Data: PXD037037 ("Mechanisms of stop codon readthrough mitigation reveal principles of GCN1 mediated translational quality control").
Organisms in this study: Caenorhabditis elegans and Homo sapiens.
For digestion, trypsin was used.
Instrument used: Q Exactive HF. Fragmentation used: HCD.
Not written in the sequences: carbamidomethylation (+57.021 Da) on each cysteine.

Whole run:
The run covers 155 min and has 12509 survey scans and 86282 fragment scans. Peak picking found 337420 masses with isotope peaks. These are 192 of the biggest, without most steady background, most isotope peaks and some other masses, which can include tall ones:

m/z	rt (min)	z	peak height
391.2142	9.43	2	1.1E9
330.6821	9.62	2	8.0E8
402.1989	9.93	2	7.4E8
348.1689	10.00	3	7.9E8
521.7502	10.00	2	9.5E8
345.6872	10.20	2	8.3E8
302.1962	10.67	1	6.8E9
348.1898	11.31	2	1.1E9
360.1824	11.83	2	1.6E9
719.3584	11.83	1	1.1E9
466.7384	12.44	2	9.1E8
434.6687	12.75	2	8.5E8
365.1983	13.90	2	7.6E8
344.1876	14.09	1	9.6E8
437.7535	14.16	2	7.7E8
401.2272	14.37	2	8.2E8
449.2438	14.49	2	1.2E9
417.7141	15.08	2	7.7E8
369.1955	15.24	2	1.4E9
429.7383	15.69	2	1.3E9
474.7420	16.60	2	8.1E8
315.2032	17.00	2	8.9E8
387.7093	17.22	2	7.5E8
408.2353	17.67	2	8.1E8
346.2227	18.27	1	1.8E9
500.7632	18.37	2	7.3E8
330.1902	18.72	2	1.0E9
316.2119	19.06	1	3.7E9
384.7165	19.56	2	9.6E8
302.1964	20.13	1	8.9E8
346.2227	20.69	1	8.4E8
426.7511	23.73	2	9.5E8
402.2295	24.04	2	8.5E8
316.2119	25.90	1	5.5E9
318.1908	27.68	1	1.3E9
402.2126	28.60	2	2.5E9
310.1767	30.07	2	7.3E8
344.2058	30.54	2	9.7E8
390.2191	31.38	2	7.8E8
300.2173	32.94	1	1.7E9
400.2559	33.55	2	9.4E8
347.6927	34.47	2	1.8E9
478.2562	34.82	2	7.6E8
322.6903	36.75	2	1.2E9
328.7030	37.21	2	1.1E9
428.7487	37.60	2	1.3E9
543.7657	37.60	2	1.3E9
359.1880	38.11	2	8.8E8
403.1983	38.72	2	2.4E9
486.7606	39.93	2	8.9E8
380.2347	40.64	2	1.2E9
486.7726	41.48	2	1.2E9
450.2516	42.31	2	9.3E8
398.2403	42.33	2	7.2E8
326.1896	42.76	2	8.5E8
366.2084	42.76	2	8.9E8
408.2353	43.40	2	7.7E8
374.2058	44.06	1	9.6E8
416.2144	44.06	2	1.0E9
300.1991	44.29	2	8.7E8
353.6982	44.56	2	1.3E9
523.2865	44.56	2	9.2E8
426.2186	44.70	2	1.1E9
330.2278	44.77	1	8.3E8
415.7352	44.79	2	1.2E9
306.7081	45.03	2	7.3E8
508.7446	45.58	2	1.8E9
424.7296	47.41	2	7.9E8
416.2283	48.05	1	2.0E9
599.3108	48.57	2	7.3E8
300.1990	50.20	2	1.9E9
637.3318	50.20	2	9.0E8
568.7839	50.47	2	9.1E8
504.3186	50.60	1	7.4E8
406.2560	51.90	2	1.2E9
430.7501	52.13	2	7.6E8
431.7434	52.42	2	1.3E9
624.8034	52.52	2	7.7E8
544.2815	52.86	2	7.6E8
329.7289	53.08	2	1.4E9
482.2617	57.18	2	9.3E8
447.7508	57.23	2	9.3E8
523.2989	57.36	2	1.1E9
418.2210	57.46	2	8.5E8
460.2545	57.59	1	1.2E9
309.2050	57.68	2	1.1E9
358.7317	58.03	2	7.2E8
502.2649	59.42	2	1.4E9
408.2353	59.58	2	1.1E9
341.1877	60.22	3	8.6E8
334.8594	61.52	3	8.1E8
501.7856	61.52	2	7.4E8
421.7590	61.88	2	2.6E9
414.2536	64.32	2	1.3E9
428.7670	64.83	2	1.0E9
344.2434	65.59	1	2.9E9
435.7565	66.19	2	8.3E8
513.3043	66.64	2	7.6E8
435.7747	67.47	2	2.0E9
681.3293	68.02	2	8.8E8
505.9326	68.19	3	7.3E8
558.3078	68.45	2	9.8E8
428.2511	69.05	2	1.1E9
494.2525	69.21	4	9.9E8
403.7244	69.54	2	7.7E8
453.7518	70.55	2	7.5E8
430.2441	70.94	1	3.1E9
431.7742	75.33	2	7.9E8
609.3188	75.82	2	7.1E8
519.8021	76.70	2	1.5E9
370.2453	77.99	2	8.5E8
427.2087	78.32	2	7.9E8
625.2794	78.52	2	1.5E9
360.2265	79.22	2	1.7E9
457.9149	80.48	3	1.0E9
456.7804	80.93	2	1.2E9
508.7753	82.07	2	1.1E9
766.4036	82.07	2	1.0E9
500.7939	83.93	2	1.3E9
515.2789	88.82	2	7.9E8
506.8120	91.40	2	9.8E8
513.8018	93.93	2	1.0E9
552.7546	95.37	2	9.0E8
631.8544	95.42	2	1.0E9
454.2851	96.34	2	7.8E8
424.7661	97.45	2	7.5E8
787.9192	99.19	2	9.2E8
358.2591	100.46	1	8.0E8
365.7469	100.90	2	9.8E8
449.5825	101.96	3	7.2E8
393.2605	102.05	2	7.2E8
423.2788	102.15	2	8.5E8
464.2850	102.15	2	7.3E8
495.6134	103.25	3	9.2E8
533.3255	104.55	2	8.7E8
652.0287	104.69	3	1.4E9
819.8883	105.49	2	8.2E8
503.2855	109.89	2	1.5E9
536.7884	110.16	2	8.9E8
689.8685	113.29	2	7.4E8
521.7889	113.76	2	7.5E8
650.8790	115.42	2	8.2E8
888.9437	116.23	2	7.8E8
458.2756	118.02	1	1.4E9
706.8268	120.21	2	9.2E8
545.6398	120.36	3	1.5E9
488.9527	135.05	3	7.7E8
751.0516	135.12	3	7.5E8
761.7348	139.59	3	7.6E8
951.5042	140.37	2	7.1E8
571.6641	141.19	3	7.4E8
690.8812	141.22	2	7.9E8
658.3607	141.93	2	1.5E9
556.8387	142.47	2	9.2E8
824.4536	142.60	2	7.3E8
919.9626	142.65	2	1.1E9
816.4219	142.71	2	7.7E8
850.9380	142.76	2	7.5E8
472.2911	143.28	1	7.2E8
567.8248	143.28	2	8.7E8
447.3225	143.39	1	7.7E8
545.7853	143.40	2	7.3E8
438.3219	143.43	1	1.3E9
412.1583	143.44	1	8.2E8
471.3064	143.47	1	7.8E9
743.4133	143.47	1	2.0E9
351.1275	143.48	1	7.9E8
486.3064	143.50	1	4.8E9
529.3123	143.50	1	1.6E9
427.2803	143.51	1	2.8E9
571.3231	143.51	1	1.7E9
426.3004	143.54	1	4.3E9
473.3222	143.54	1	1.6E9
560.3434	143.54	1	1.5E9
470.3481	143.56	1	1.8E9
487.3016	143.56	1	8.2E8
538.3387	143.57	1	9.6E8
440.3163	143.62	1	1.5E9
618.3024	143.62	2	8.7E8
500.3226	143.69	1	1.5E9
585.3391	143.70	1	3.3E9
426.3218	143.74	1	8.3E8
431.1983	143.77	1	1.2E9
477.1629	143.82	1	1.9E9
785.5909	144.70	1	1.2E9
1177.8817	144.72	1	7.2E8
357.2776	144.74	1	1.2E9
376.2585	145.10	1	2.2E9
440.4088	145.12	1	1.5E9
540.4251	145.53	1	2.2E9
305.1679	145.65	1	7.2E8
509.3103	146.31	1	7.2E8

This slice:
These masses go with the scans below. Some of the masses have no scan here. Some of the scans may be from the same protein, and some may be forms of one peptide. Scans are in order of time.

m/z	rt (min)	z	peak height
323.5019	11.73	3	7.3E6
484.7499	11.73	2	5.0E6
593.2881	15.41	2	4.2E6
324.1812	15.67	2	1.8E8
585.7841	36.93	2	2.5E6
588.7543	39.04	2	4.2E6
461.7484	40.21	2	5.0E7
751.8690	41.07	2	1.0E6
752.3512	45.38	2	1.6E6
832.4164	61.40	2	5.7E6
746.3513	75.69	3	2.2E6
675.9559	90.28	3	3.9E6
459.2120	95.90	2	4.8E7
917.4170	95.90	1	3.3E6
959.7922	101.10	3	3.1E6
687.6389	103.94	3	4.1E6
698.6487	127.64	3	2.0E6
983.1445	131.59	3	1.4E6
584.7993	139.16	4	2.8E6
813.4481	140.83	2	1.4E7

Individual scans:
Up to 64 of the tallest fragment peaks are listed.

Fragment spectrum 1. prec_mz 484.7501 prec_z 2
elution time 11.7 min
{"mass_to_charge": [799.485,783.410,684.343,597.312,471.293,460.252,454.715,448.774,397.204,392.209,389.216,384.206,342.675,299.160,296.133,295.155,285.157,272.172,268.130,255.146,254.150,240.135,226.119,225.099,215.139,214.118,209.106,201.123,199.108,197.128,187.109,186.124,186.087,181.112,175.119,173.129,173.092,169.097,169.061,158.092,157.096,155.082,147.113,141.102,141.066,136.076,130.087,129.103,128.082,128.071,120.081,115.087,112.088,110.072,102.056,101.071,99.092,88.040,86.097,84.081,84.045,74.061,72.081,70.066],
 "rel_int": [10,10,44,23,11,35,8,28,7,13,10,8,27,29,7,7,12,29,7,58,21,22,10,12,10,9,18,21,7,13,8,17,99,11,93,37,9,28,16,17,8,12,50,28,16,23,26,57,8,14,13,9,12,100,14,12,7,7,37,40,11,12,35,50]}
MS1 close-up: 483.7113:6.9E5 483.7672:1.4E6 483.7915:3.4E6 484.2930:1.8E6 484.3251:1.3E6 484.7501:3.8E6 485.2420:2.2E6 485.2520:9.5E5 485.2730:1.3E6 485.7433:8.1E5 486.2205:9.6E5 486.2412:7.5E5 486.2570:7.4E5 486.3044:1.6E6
Match: ANVSHAVDR (0.99)
Matched peaks:
72.081,imm V
88.040,imm D
110.072,imm H
112.088,imm R-NH3
158.092,a2
169.061,b2-NH3
175.119,y1
186.087,b2
268.130,b3-NH3
285.157,b3
299.160,y5^2
342.675,y6^2
389.216,y3
392.209,y7^2
460.252,y4
597.312,y5
684.343,y6
783.410,y7

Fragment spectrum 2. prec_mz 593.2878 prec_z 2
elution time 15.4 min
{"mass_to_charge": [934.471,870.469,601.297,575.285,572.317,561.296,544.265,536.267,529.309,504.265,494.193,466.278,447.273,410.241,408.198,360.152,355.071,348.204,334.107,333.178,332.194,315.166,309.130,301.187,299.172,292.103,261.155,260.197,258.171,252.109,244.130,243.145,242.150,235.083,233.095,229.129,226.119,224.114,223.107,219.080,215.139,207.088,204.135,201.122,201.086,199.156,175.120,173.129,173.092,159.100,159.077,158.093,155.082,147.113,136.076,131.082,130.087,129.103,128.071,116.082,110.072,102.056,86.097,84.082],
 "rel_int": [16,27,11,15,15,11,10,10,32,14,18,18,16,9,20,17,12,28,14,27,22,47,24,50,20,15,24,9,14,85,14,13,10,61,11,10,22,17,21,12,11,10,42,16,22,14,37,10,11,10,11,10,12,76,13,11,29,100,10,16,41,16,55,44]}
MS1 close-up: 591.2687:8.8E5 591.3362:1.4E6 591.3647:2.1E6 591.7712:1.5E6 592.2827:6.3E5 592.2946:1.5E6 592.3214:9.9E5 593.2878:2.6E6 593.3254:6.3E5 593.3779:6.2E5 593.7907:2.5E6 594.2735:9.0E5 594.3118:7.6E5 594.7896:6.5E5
Match: NHGVIM(ox)ADANK (0.99)
Matched peaks:
84.082,imm K-NH3
86.097,imm L/I
110.072,imm H
129.103,y1-H2O
130.087,y1-NH3
147.113,y1
224.114,a2
235.083,b2-NH3
243.145,y2-H2O
244.130,y2-NH3
252.109,b2
261.155,y2
292.103,b3-NH3
309.130,b3
315.166,y3-NH3
332.194,y3
334.107,internal M(ox)AD
408.198,b4
504.265,b5-NH3
536.267,y10^2
601.297,y6-CH4SO
870.469,y9-CH4SO
934.471,y9

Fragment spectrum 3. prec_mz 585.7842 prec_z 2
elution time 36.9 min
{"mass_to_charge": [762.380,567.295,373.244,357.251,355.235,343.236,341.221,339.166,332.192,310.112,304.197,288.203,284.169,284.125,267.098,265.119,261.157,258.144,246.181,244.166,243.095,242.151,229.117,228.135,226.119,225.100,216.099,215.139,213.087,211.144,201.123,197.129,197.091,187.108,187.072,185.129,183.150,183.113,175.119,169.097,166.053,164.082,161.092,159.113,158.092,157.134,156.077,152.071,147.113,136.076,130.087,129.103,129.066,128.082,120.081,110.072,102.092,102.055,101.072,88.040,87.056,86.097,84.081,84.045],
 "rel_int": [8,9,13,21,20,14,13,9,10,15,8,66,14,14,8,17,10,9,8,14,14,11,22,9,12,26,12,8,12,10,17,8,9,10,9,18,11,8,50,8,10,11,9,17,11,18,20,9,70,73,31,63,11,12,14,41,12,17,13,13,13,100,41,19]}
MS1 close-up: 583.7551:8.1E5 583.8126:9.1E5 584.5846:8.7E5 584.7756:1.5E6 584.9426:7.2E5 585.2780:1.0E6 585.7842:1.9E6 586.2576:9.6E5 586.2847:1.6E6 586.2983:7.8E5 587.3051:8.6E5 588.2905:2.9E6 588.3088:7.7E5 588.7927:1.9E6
Match: N(deam)HGVIMADANK (0.45)
Matched peaks:
84.081,imm K-NH3
86.097,imm L/I
87.056,imm N
88.040,a1
110.072,imm H
129.103,y1-H2O
130.087,y1-NH3
147.113,y1
225.100,a2
261.157,y2
310.112,b3
332.192,y3
762.380,y7

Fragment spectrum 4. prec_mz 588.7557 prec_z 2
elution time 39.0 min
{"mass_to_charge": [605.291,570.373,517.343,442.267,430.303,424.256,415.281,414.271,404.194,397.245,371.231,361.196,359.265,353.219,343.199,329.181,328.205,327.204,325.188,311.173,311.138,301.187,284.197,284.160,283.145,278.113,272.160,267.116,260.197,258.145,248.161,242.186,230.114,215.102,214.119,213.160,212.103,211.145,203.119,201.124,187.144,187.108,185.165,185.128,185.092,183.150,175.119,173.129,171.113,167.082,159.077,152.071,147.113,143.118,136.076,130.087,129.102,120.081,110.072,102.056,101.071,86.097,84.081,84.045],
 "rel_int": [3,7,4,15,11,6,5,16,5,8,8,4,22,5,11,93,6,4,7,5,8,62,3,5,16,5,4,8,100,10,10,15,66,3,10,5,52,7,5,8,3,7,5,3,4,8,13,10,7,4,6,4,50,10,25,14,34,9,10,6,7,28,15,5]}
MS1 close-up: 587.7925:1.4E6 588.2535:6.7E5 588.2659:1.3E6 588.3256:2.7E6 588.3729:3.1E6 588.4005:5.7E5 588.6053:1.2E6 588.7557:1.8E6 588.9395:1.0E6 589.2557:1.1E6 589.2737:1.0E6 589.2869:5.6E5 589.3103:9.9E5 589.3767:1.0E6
Match: M(ox)FNYNAGDTK (0.90)
Matched peaks:
84.081,imm K-NH3
120.081,imm F
129.102,y1-H2O
130.087,y1-NH3
136.076,imm Y
147.113,y1
248.161,y2
267.116,a2
605.291,y6

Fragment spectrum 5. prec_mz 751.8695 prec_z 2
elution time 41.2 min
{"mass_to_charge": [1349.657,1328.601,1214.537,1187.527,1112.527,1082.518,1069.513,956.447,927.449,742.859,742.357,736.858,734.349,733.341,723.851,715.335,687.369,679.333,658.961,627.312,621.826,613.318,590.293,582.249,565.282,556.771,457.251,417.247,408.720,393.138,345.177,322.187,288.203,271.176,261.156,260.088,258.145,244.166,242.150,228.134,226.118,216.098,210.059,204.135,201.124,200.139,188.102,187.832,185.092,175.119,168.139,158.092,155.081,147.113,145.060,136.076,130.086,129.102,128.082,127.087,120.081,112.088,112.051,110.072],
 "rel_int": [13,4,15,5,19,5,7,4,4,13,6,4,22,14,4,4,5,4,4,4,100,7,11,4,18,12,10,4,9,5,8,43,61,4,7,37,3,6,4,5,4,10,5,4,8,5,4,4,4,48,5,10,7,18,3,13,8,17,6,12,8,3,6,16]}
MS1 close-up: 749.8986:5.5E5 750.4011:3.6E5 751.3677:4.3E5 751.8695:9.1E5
Match: SGDLPSENREELR with an M+1 precursor (0.99)
Matched peaks:
112.088,imm R-NH3
145.060,b2
158.092,y1-NH3
175.119,y1
185.092,internal PS
260.088,b3
271.176,y2-NH3
288.203,y2
408.720,y6^2
417.247,y3
556.771,y9-NH3^2
565.282,y9^2
613.318,y10-NH3^2
621.826,y10^2
679.333,y11^2
742.357,parent-H2O^2
742.859,parent-NH3^2
956.447,b9
1112.527,y9-NH3
1214.537,b11

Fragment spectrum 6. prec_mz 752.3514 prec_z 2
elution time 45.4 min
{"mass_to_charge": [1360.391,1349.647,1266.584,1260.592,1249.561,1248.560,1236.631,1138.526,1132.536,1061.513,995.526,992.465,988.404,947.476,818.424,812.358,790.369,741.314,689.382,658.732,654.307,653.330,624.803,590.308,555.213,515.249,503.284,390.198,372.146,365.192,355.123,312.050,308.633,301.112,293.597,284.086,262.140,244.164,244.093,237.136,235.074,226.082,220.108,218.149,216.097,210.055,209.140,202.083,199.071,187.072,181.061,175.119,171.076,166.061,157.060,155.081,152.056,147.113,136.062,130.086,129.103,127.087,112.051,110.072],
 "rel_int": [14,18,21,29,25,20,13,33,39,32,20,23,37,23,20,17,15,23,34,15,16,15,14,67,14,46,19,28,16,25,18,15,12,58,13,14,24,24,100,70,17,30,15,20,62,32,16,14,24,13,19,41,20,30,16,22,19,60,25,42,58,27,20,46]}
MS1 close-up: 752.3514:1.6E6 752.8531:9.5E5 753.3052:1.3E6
Match: NEGAANEEVSLQDK (0.99)
Matched peaks:
129.103,y1-H2O
130.086,y1-NH3
147.113,y1
187.072,internal EG
216.097,a2
226.082,b2-H2O
244.093,b2
262.140,y2
284.086,b3-NH3
301.112,b3
355.123,b4-NH3
372.146,b4
390.198,y3
503.284,y4
590.308,y5
689.382,y6
818.424,y7
947.476,y8
1061.513,y9
1132.536,y10
1260.592,y12

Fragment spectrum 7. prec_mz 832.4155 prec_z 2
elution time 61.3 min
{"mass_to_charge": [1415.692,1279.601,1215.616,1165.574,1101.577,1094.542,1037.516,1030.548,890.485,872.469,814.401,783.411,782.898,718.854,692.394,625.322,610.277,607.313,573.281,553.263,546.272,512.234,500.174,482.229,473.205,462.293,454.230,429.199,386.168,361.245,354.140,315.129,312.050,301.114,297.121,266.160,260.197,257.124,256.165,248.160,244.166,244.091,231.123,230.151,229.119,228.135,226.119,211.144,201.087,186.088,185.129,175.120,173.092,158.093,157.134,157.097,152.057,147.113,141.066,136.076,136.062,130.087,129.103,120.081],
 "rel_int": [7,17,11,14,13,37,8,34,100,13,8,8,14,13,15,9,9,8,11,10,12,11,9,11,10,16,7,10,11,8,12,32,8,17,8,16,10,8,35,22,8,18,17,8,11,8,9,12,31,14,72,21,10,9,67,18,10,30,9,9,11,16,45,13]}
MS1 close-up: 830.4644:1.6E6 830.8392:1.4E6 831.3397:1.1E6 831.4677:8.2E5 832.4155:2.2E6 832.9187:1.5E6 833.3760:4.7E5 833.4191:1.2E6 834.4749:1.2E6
Match: AIAENAGM(ox)PTTETLTK (0.99)
Matched peaks:
129.103,y1-H2O
130.087,y1-NH3
147.113,y1
157.134,a2
158.093,internal NA-CO
173.092,internal AE-CO
185.129,b2
186.088,internal NA
201.087,internal AE
230.151,y2-H2O
244.091,internal EN
248.160,y2
256.165,b3
297.121,internal AEN-H2O
315.129,internal AEN
361.245,y3
386.168,internal AENA
429.199,internal PTTE
462.293,y4
482.229,b5-NH3
553.263,b6-NH3
610.277,b7-NH3
872.469,y8-H2O
890.485,y8
1030.548,y10-CH4SO
1037.516,y9
1094.542,y10
1101.577,y11-CH4SO
1165.574,y11
1215.616,y12-CH4SO

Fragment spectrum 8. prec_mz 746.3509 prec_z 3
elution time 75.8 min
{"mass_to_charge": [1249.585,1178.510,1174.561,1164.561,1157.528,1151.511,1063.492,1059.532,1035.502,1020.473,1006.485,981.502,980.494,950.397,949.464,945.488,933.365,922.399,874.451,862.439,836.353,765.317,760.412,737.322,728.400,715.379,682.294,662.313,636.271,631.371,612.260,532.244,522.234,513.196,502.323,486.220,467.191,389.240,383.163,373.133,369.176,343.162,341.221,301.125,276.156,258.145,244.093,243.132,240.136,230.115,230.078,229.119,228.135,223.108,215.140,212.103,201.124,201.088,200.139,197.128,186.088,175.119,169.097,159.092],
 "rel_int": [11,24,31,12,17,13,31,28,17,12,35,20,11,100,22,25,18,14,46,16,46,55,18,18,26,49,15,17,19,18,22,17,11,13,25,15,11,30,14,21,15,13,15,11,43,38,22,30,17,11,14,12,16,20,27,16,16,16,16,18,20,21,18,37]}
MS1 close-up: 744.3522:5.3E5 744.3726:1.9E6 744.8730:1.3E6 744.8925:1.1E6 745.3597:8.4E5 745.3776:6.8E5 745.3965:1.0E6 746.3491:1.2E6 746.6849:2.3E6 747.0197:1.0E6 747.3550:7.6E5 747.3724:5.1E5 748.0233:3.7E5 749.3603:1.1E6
Match: SYRDNEANLDNANEELIEK (0.99)
Matched peaks:
186.088,internal AN
200.139,internal NL-CO
201.088,internal EA
201.124,internal LD-CO
215.140,internal EL-CO
223.108,a2
228.135,internal NL
229.119,internal LD
230.078,internal DN
243.132,internal EL
244.093,internal NE
258.145,y2-H2O
276.156,y2
343.162,internal NLD
373.133,internal NEE
383.163,b6^2
389.240,y3
467.191,b8-NH3^2
486.220,internal NEEL
502.323,y4
522.234,b4
532.244,b9^2
631.371,y5
636.271,b5
682.294,b12^2
737.322,a6
760.412,y6
765.317,b6
836.353,b7
874.451,y7
922.399,a8
933.365,b8-NH3
945.488,y8
950.397,b8
1059.532,y9
1063.492,b9
1157.528,y10-NH3
1174.561,y10
1178.510,b10

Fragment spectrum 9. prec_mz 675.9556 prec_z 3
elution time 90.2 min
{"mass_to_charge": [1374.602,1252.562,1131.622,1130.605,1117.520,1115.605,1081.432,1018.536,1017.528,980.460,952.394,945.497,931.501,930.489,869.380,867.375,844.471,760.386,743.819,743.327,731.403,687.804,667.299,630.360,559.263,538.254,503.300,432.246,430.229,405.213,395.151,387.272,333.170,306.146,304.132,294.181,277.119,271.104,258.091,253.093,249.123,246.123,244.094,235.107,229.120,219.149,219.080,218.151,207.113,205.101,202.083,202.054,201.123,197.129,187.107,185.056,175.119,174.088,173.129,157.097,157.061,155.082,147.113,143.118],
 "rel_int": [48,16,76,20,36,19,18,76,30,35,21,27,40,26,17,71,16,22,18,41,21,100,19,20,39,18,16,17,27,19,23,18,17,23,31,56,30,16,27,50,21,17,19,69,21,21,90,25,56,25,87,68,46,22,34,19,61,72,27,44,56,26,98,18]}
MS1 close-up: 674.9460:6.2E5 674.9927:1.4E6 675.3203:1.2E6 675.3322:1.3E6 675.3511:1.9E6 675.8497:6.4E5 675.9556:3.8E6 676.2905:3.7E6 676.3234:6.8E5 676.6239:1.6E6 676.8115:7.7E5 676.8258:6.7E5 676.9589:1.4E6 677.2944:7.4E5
Match: NSSSFEPCHIAEEDEFK (0.99)
Matched peaks:
147.113,y1
174.088,a2
185.056,b2-NH3
202.083,b2
271.104,b3-H2O
294.181,y2
395.151,internal PCH
405.213,y3-H2O
538.254,y4
559.263,y9^2
667.299,y5
687.804,y11^2
743.327,y12-H2O^2
743.819,y12-NH3^2
867.375,y7
869.380,y14^2
980.460,y8
1117.520,y9
1374.602,y11

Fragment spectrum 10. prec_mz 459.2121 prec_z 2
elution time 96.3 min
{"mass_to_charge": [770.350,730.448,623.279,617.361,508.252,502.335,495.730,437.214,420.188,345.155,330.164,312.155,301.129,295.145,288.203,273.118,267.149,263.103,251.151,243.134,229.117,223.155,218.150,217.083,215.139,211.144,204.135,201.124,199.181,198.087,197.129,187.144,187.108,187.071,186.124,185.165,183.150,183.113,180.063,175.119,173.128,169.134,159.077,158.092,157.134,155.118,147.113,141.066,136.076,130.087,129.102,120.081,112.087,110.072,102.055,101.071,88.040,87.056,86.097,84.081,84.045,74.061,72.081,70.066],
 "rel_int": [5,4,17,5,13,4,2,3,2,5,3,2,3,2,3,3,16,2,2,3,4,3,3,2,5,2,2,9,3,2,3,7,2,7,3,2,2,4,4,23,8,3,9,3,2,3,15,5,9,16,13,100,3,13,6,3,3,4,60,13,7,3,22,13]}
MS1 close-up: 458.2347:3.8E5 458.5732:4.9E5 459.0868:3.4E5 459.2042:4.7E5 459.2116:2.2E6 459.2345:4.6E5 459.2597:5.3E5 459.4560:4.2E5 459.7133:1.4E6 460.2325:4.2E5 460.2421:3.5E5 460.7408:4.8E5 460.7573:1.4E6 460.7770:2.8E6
Match: FFDAFDR (0.99)
Matched peaks:
88.040,imm D
112.087,imm R-NH3
120.081,imm F
158.092,y1-NH3
175.119,y1
267.149,a2
273.118,y2-NH3
295.145,b2
420.188,y3-NH3
437.214,y3
508.252,y4
623.279,y5
770.350,y6

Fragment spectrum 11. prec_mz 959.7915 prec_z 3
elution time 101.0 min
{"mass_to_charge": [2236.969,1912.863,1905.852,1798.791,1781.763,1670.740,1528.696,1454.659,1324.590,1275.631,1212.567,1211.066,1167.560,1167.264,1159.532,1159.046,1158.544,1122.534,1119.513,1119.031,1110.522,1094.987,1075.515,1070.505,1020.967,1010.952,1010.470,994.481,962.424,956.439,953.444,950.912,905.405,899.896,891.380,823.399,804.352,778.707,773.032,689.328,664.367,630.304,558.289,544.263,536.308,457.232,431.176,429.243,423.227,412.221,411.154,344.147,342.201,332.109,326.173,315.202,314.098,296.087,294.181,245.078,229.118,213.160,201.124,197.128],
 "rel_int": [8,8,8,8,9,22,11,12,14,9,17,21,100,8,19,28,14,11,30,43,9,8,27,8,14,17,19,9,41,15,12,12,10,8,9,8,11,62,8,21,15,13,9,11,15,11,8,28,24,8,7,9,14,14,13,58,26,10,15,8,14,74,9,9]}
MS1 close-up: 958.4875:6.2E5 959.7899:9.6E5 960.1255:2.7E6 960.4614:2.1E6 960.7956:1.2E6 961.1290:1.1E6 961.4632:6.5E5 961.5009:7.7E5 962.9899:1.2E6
Match: IVEDSPPVELQSENQHLGTDMENPAK (0.99)
Matched peaks:
197.128,internal PV
201.124,y2-NH3
213.160,b2
229.118,internal VE
245.078,internal ED
294.181,internal PPV
314.098,internal EDS-H2O
315.202,y3
326.173,internal PVE
332.109,internal EDS
342.201,b3
344.147,internal VED
412.221,y4-NH3
423.227,internal PPVE
429.243,y4
431.176,internal VEDS
457.232,b4
536.308,internal PPVEL
544.263,b5
558.289,y5
664.367,internal PPVELQ
689.328,y6
804.352,y7
891.380,y16-NH3^2
899.896,y16^2
905.405,y8
956.439,y17^2
962.424,y9
1020.967,y18^2
1070.505,y19^2
1075.515,y10
1110.522,y20-NH3^2
1119.031,y20^2
1158.544,y21-H2O^2
1159.046,y21-NH3^2
1167.560,y21^2
1211.066,y22^2
1212.567,y11
1324.590,y24-NH3^2
1454.659,y13
1670.740,y15
1781.763,y16-NH3
1798.791,y16

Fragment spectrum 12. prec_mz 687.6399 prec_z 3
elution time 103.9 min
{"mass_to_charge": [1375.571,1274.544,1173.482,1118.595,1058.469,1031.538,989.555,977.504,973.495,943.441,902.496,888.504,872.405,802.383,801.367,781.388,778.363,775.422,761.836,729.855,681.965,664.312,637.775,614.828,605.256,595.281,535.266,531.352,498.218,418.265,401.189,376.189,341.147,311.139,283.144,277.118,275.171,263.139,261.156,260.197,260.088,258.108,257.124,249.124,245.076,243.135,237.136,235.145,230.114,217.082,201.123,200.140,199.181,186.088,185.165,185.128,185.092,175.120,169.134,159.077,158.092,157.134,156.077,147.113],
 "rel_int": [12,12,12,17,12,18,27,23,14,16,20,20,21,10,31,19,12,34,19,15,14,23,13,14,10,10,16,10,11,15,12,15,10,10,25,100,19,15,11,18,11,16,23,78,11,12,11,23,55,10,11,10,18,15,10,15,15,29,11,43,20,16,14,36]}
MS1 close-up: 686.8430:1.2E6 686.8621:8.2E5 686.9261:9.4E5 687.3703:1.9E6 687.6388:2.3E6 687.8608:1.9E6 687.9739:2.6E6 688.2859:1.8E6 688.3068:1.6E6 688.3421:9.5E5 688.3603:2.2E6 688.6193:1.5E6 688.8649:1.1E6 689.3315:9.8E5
Match: FEVYFTTDDAAHETCVR (0.99)
Matched peaks:
158.092,y1-NH3
175.120,y1
249.124,a2
258.108,internal DAA
277.118,b2
376.189,b3
401.189,y6^2
535.266,y4
637.775,y11^2
664.312,y5
681.965,parent-NH3^3
761.836,y13^2
801.367,y6
872.405,y7
943.441,y8
1058.469,y9
1274.544,y11

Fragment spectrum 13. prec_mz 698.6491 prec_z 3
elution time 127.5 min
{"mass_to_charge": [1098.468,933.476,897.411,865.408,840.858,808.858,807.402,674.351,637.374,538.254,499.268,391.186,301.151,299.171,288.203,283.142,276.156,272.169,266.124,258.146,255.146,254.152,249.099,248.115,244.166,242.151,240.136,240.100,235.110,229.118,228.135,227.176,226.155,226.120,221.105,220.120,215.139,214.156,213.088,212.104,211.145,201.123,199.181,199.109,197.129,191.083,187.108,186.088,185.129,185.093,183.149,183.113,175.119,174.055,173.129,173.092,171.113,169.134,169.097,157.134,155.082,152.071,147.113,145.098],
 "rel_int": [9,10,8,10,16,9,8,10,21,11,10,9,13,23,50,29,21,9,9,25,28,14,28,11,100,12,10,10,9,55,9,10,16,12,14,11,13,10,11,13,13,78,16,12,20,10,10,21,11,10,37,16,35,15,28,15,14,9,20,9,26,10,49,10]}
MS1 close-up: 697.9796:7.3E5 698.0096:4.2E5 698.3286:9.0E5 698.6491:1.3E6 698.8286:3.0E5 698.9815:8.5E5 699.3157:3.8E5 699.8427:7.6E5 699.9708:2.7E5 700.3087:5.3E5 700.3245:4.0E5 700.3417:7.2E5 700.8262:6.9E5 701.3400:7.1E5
Match: ATQIGQIMHGM(ox)EQDFDEK (0.65); else ATQIGQIM(ox)HGMEQDFDEK (0.25)
These differ only in where the modification sits.
Matched peaks under the best match:
145.098,a2
147.113,y1
155.082,b2-H2O
173.092,b2
258.146,y2-H2O
276.156,y2
283.142,b3-H2O
301.151,b3
391.186,y3
538.254,y4
808.858,y14-CH4SO^2
840.858,y14^2
897.411,y15^2

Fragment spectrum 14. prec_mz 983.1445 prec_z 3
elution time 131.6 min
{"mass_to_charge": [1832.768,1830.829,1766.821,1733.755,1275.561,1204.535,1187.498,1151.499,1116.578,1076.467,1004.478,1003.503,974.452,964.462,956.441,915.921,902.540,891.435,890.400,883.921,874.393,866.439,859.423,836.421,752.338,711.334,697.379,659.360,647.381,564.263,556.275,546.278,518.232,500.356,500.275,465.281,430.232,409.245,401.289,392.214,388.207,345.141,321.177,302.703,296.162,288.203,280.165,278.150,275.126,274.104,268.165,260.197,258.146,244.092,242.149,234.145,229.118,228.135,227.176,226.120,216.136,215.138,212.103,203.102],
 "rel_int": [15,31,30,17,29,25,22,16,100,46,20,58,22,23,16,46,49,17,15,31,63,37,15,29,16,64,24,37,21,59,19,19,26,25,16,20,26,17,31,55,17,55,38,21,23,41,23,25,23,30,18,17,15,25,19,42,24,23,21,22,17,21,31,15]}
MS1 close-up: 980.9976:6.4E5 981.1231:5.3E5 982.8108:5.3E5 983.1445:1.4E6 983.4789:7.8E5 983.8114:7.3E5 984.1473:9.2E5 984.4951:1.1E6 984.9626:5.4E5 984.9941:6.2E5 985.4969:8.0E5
Match: none found

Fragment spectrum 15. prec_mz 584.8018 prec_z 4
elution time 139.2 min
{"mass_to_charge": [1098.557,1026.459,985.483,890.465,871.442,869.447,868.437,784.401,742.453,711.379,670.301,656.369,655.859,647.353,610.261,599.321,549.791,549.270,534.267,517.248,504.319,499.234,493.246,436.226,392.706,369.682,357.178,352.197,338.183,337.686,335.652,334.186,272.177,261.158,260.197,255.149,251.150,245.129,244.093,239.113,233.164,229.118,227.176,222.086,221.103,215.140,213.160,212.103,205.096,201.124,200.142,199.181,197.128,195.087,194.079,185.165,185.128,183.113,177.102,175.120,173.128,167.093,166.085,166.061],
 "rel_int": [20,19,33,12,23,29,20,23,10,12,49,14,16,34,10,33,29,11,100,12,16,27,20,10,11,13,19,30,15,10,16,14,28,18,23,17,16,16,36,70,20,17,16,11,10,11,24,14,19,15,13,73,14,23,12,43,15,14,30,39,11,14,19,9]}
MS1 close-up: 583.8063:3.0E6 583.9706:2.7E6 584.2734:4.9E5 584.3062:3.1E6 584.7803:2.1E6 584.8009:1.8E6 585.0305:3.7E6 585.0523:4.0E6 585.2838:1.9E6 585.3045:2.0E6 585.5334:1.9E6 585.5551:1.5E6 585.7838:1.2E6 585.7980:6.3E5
Match: THLM(ox)GNIDQLVLNSHLPFDR (0.99)
Matched peaks:
175.120,y1
185.165,internal LV-CO
201.124,internal ID-CO
213.160,internal LV
221.103,b2-H2O
229.118,internal ID
239.113,b2
244.093,internal DQ
245.129,internal PF
251.150,internal HL
334.186,b3-H2O
335.652,b6^2
338.183,internal SHL
352.197,b3
357.178,internal IDQ
392.706,y6^2
436.226,y7^2
493.246,y8^2
499.234,b4
517.248,y4-NH3
534.267,y4
549.791,y9^2
599.321,y10^2
647.353,y5
655.859,y11^2
670.301,b6
711.379,y12-NH3^2
784.401,y6
871.442,y7
985.483,y8
1026.459,b9
1098.557,y9

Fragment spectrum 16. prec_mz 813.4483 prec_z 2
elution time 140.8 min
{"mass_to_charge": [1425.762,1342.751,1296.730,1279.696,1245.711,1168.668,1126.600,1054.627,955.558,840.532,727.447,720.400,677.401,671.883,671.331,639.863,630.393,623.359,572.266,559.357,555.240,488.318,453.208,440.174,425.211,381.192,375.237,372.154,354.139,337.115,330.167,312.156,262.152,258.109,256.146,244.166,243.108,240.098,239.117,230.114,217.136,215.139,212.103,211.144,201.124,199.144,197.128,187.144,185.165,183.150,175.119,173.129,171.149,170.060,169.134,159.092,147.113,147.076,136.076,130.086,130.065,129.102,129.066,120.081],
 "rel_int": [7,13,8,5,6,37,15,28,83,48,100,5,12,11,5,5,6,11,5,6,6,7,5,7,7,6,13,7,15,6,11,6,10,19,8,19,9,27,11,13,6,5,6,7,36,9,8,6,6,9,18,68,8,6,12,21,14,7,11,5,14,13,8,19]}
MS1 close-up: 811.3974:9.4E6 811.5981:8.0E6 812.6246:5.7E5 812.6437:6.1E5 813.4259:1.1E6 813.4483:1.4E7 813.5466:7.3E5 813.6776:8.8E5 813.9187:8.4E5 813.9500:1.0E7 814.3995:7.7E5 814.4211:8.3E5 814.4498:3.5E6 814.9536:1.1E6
Match: SIEQNVDLPAALLSR (0.99)
Matched peaks:
173.129,a2
175.119,y1
183.150,internal LP-CO
201.124,b2
211.144,internal LP
230.114,internal EQ-CO
240.098,internal EQ-H2O
243.108,internal QN
258.109,internal EQ
262.152,y2
312.156,b3-H2O
330.167,b3
354.139,internal EQN-H2O
372.154,internal EQN
375.237,y3
488.318,y4
555.240,b5-NH3
559.357,y5
572.266,b5
630.393,y6
639.863,y12-H2O^2
671.331,b6
727.447,y7
840.532,y8
955.558,y9
1054.627,y10
1168.668,y11
1279.696,y12-NH3
1296.730,y12
1425.762,y13

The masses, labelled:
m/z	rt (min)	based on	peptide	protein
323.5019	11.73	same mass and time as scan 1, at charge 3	ANVSHAVDR	mrps-17
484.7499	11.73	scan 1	ANVSHAVDR	mrps-17
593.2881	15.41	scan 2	NHGVIM(ox)ADANK	alh-8
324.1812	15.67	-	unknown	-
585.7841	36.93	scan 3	N(deam)HGVIMADANK (only a guess)	alh-8, if the peptide is right
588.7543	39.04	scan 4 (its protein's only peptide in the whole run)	M(ox)FNYNAGDTK	MD-2-related lipid-recognition domain-containing protein (Q8TA47) (rests on one peptide)
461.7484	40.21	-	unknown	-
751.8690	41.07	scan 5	SGDLPSENREELR with an M+1 precursor	abts-1
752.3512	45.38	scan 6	NEGAANEEVSLQDK	mcm-7
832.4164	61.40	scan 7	AIAENAGM(ox)PTTETLTK	cct-8
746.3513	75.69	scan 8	SYRDNEANLDNANEELIEK	rpb-2
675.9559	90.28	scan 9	NSSSFEPCHIAEEDEFK	eak-7
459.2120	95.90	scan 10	FFDAFDR	pat-10
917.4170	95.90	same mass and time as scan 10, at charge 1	FFDAFDR	pat-10
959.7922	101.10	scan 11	IVEDSPPVELQSENQHLGTDMENPAK	rpb-2
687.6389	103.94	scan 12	FEVYFTTDDAAHETCVR	mcm-7
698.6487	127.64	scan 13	ATQIGQIMHGM(ox)EQDFDEK (site uncertain)	pat-10
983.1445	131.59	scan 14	unknown	-
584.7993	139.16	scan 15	THLM(ox)GNIDQLVLNSHLPFDR	eak-7
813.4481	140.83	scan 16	SIEQNVDLPAALLSR	mcm-7

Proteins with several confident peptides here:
- Scans 6, 12 and 16: 3 peptides of DNA replication licensing factor MCM7 (mcm-7, O16297). These scans cover residues 122-135, 147-163 and 509-523 of its 730 residues.
- Scans 8 and 11: 2 peptides of DNA-directed RNA polymerase II subunit RPB2 (rpb-2, Q10578). These scans cover residues 65-90 and 819-837 of its 1193 residues.
- Scans 9 and 15: 2 peptides of MTOR-associated protein MEAK7 (eak-7, Q21342). These scans cover residues 177-196 and 318-334 of its 399 residues.
- Scans 10 and 13: 2 peptides of EF-hand domain-containing protein (pat-10, G5EF37). These scans cover residues 23-29 and 37-54 of its 161 residues.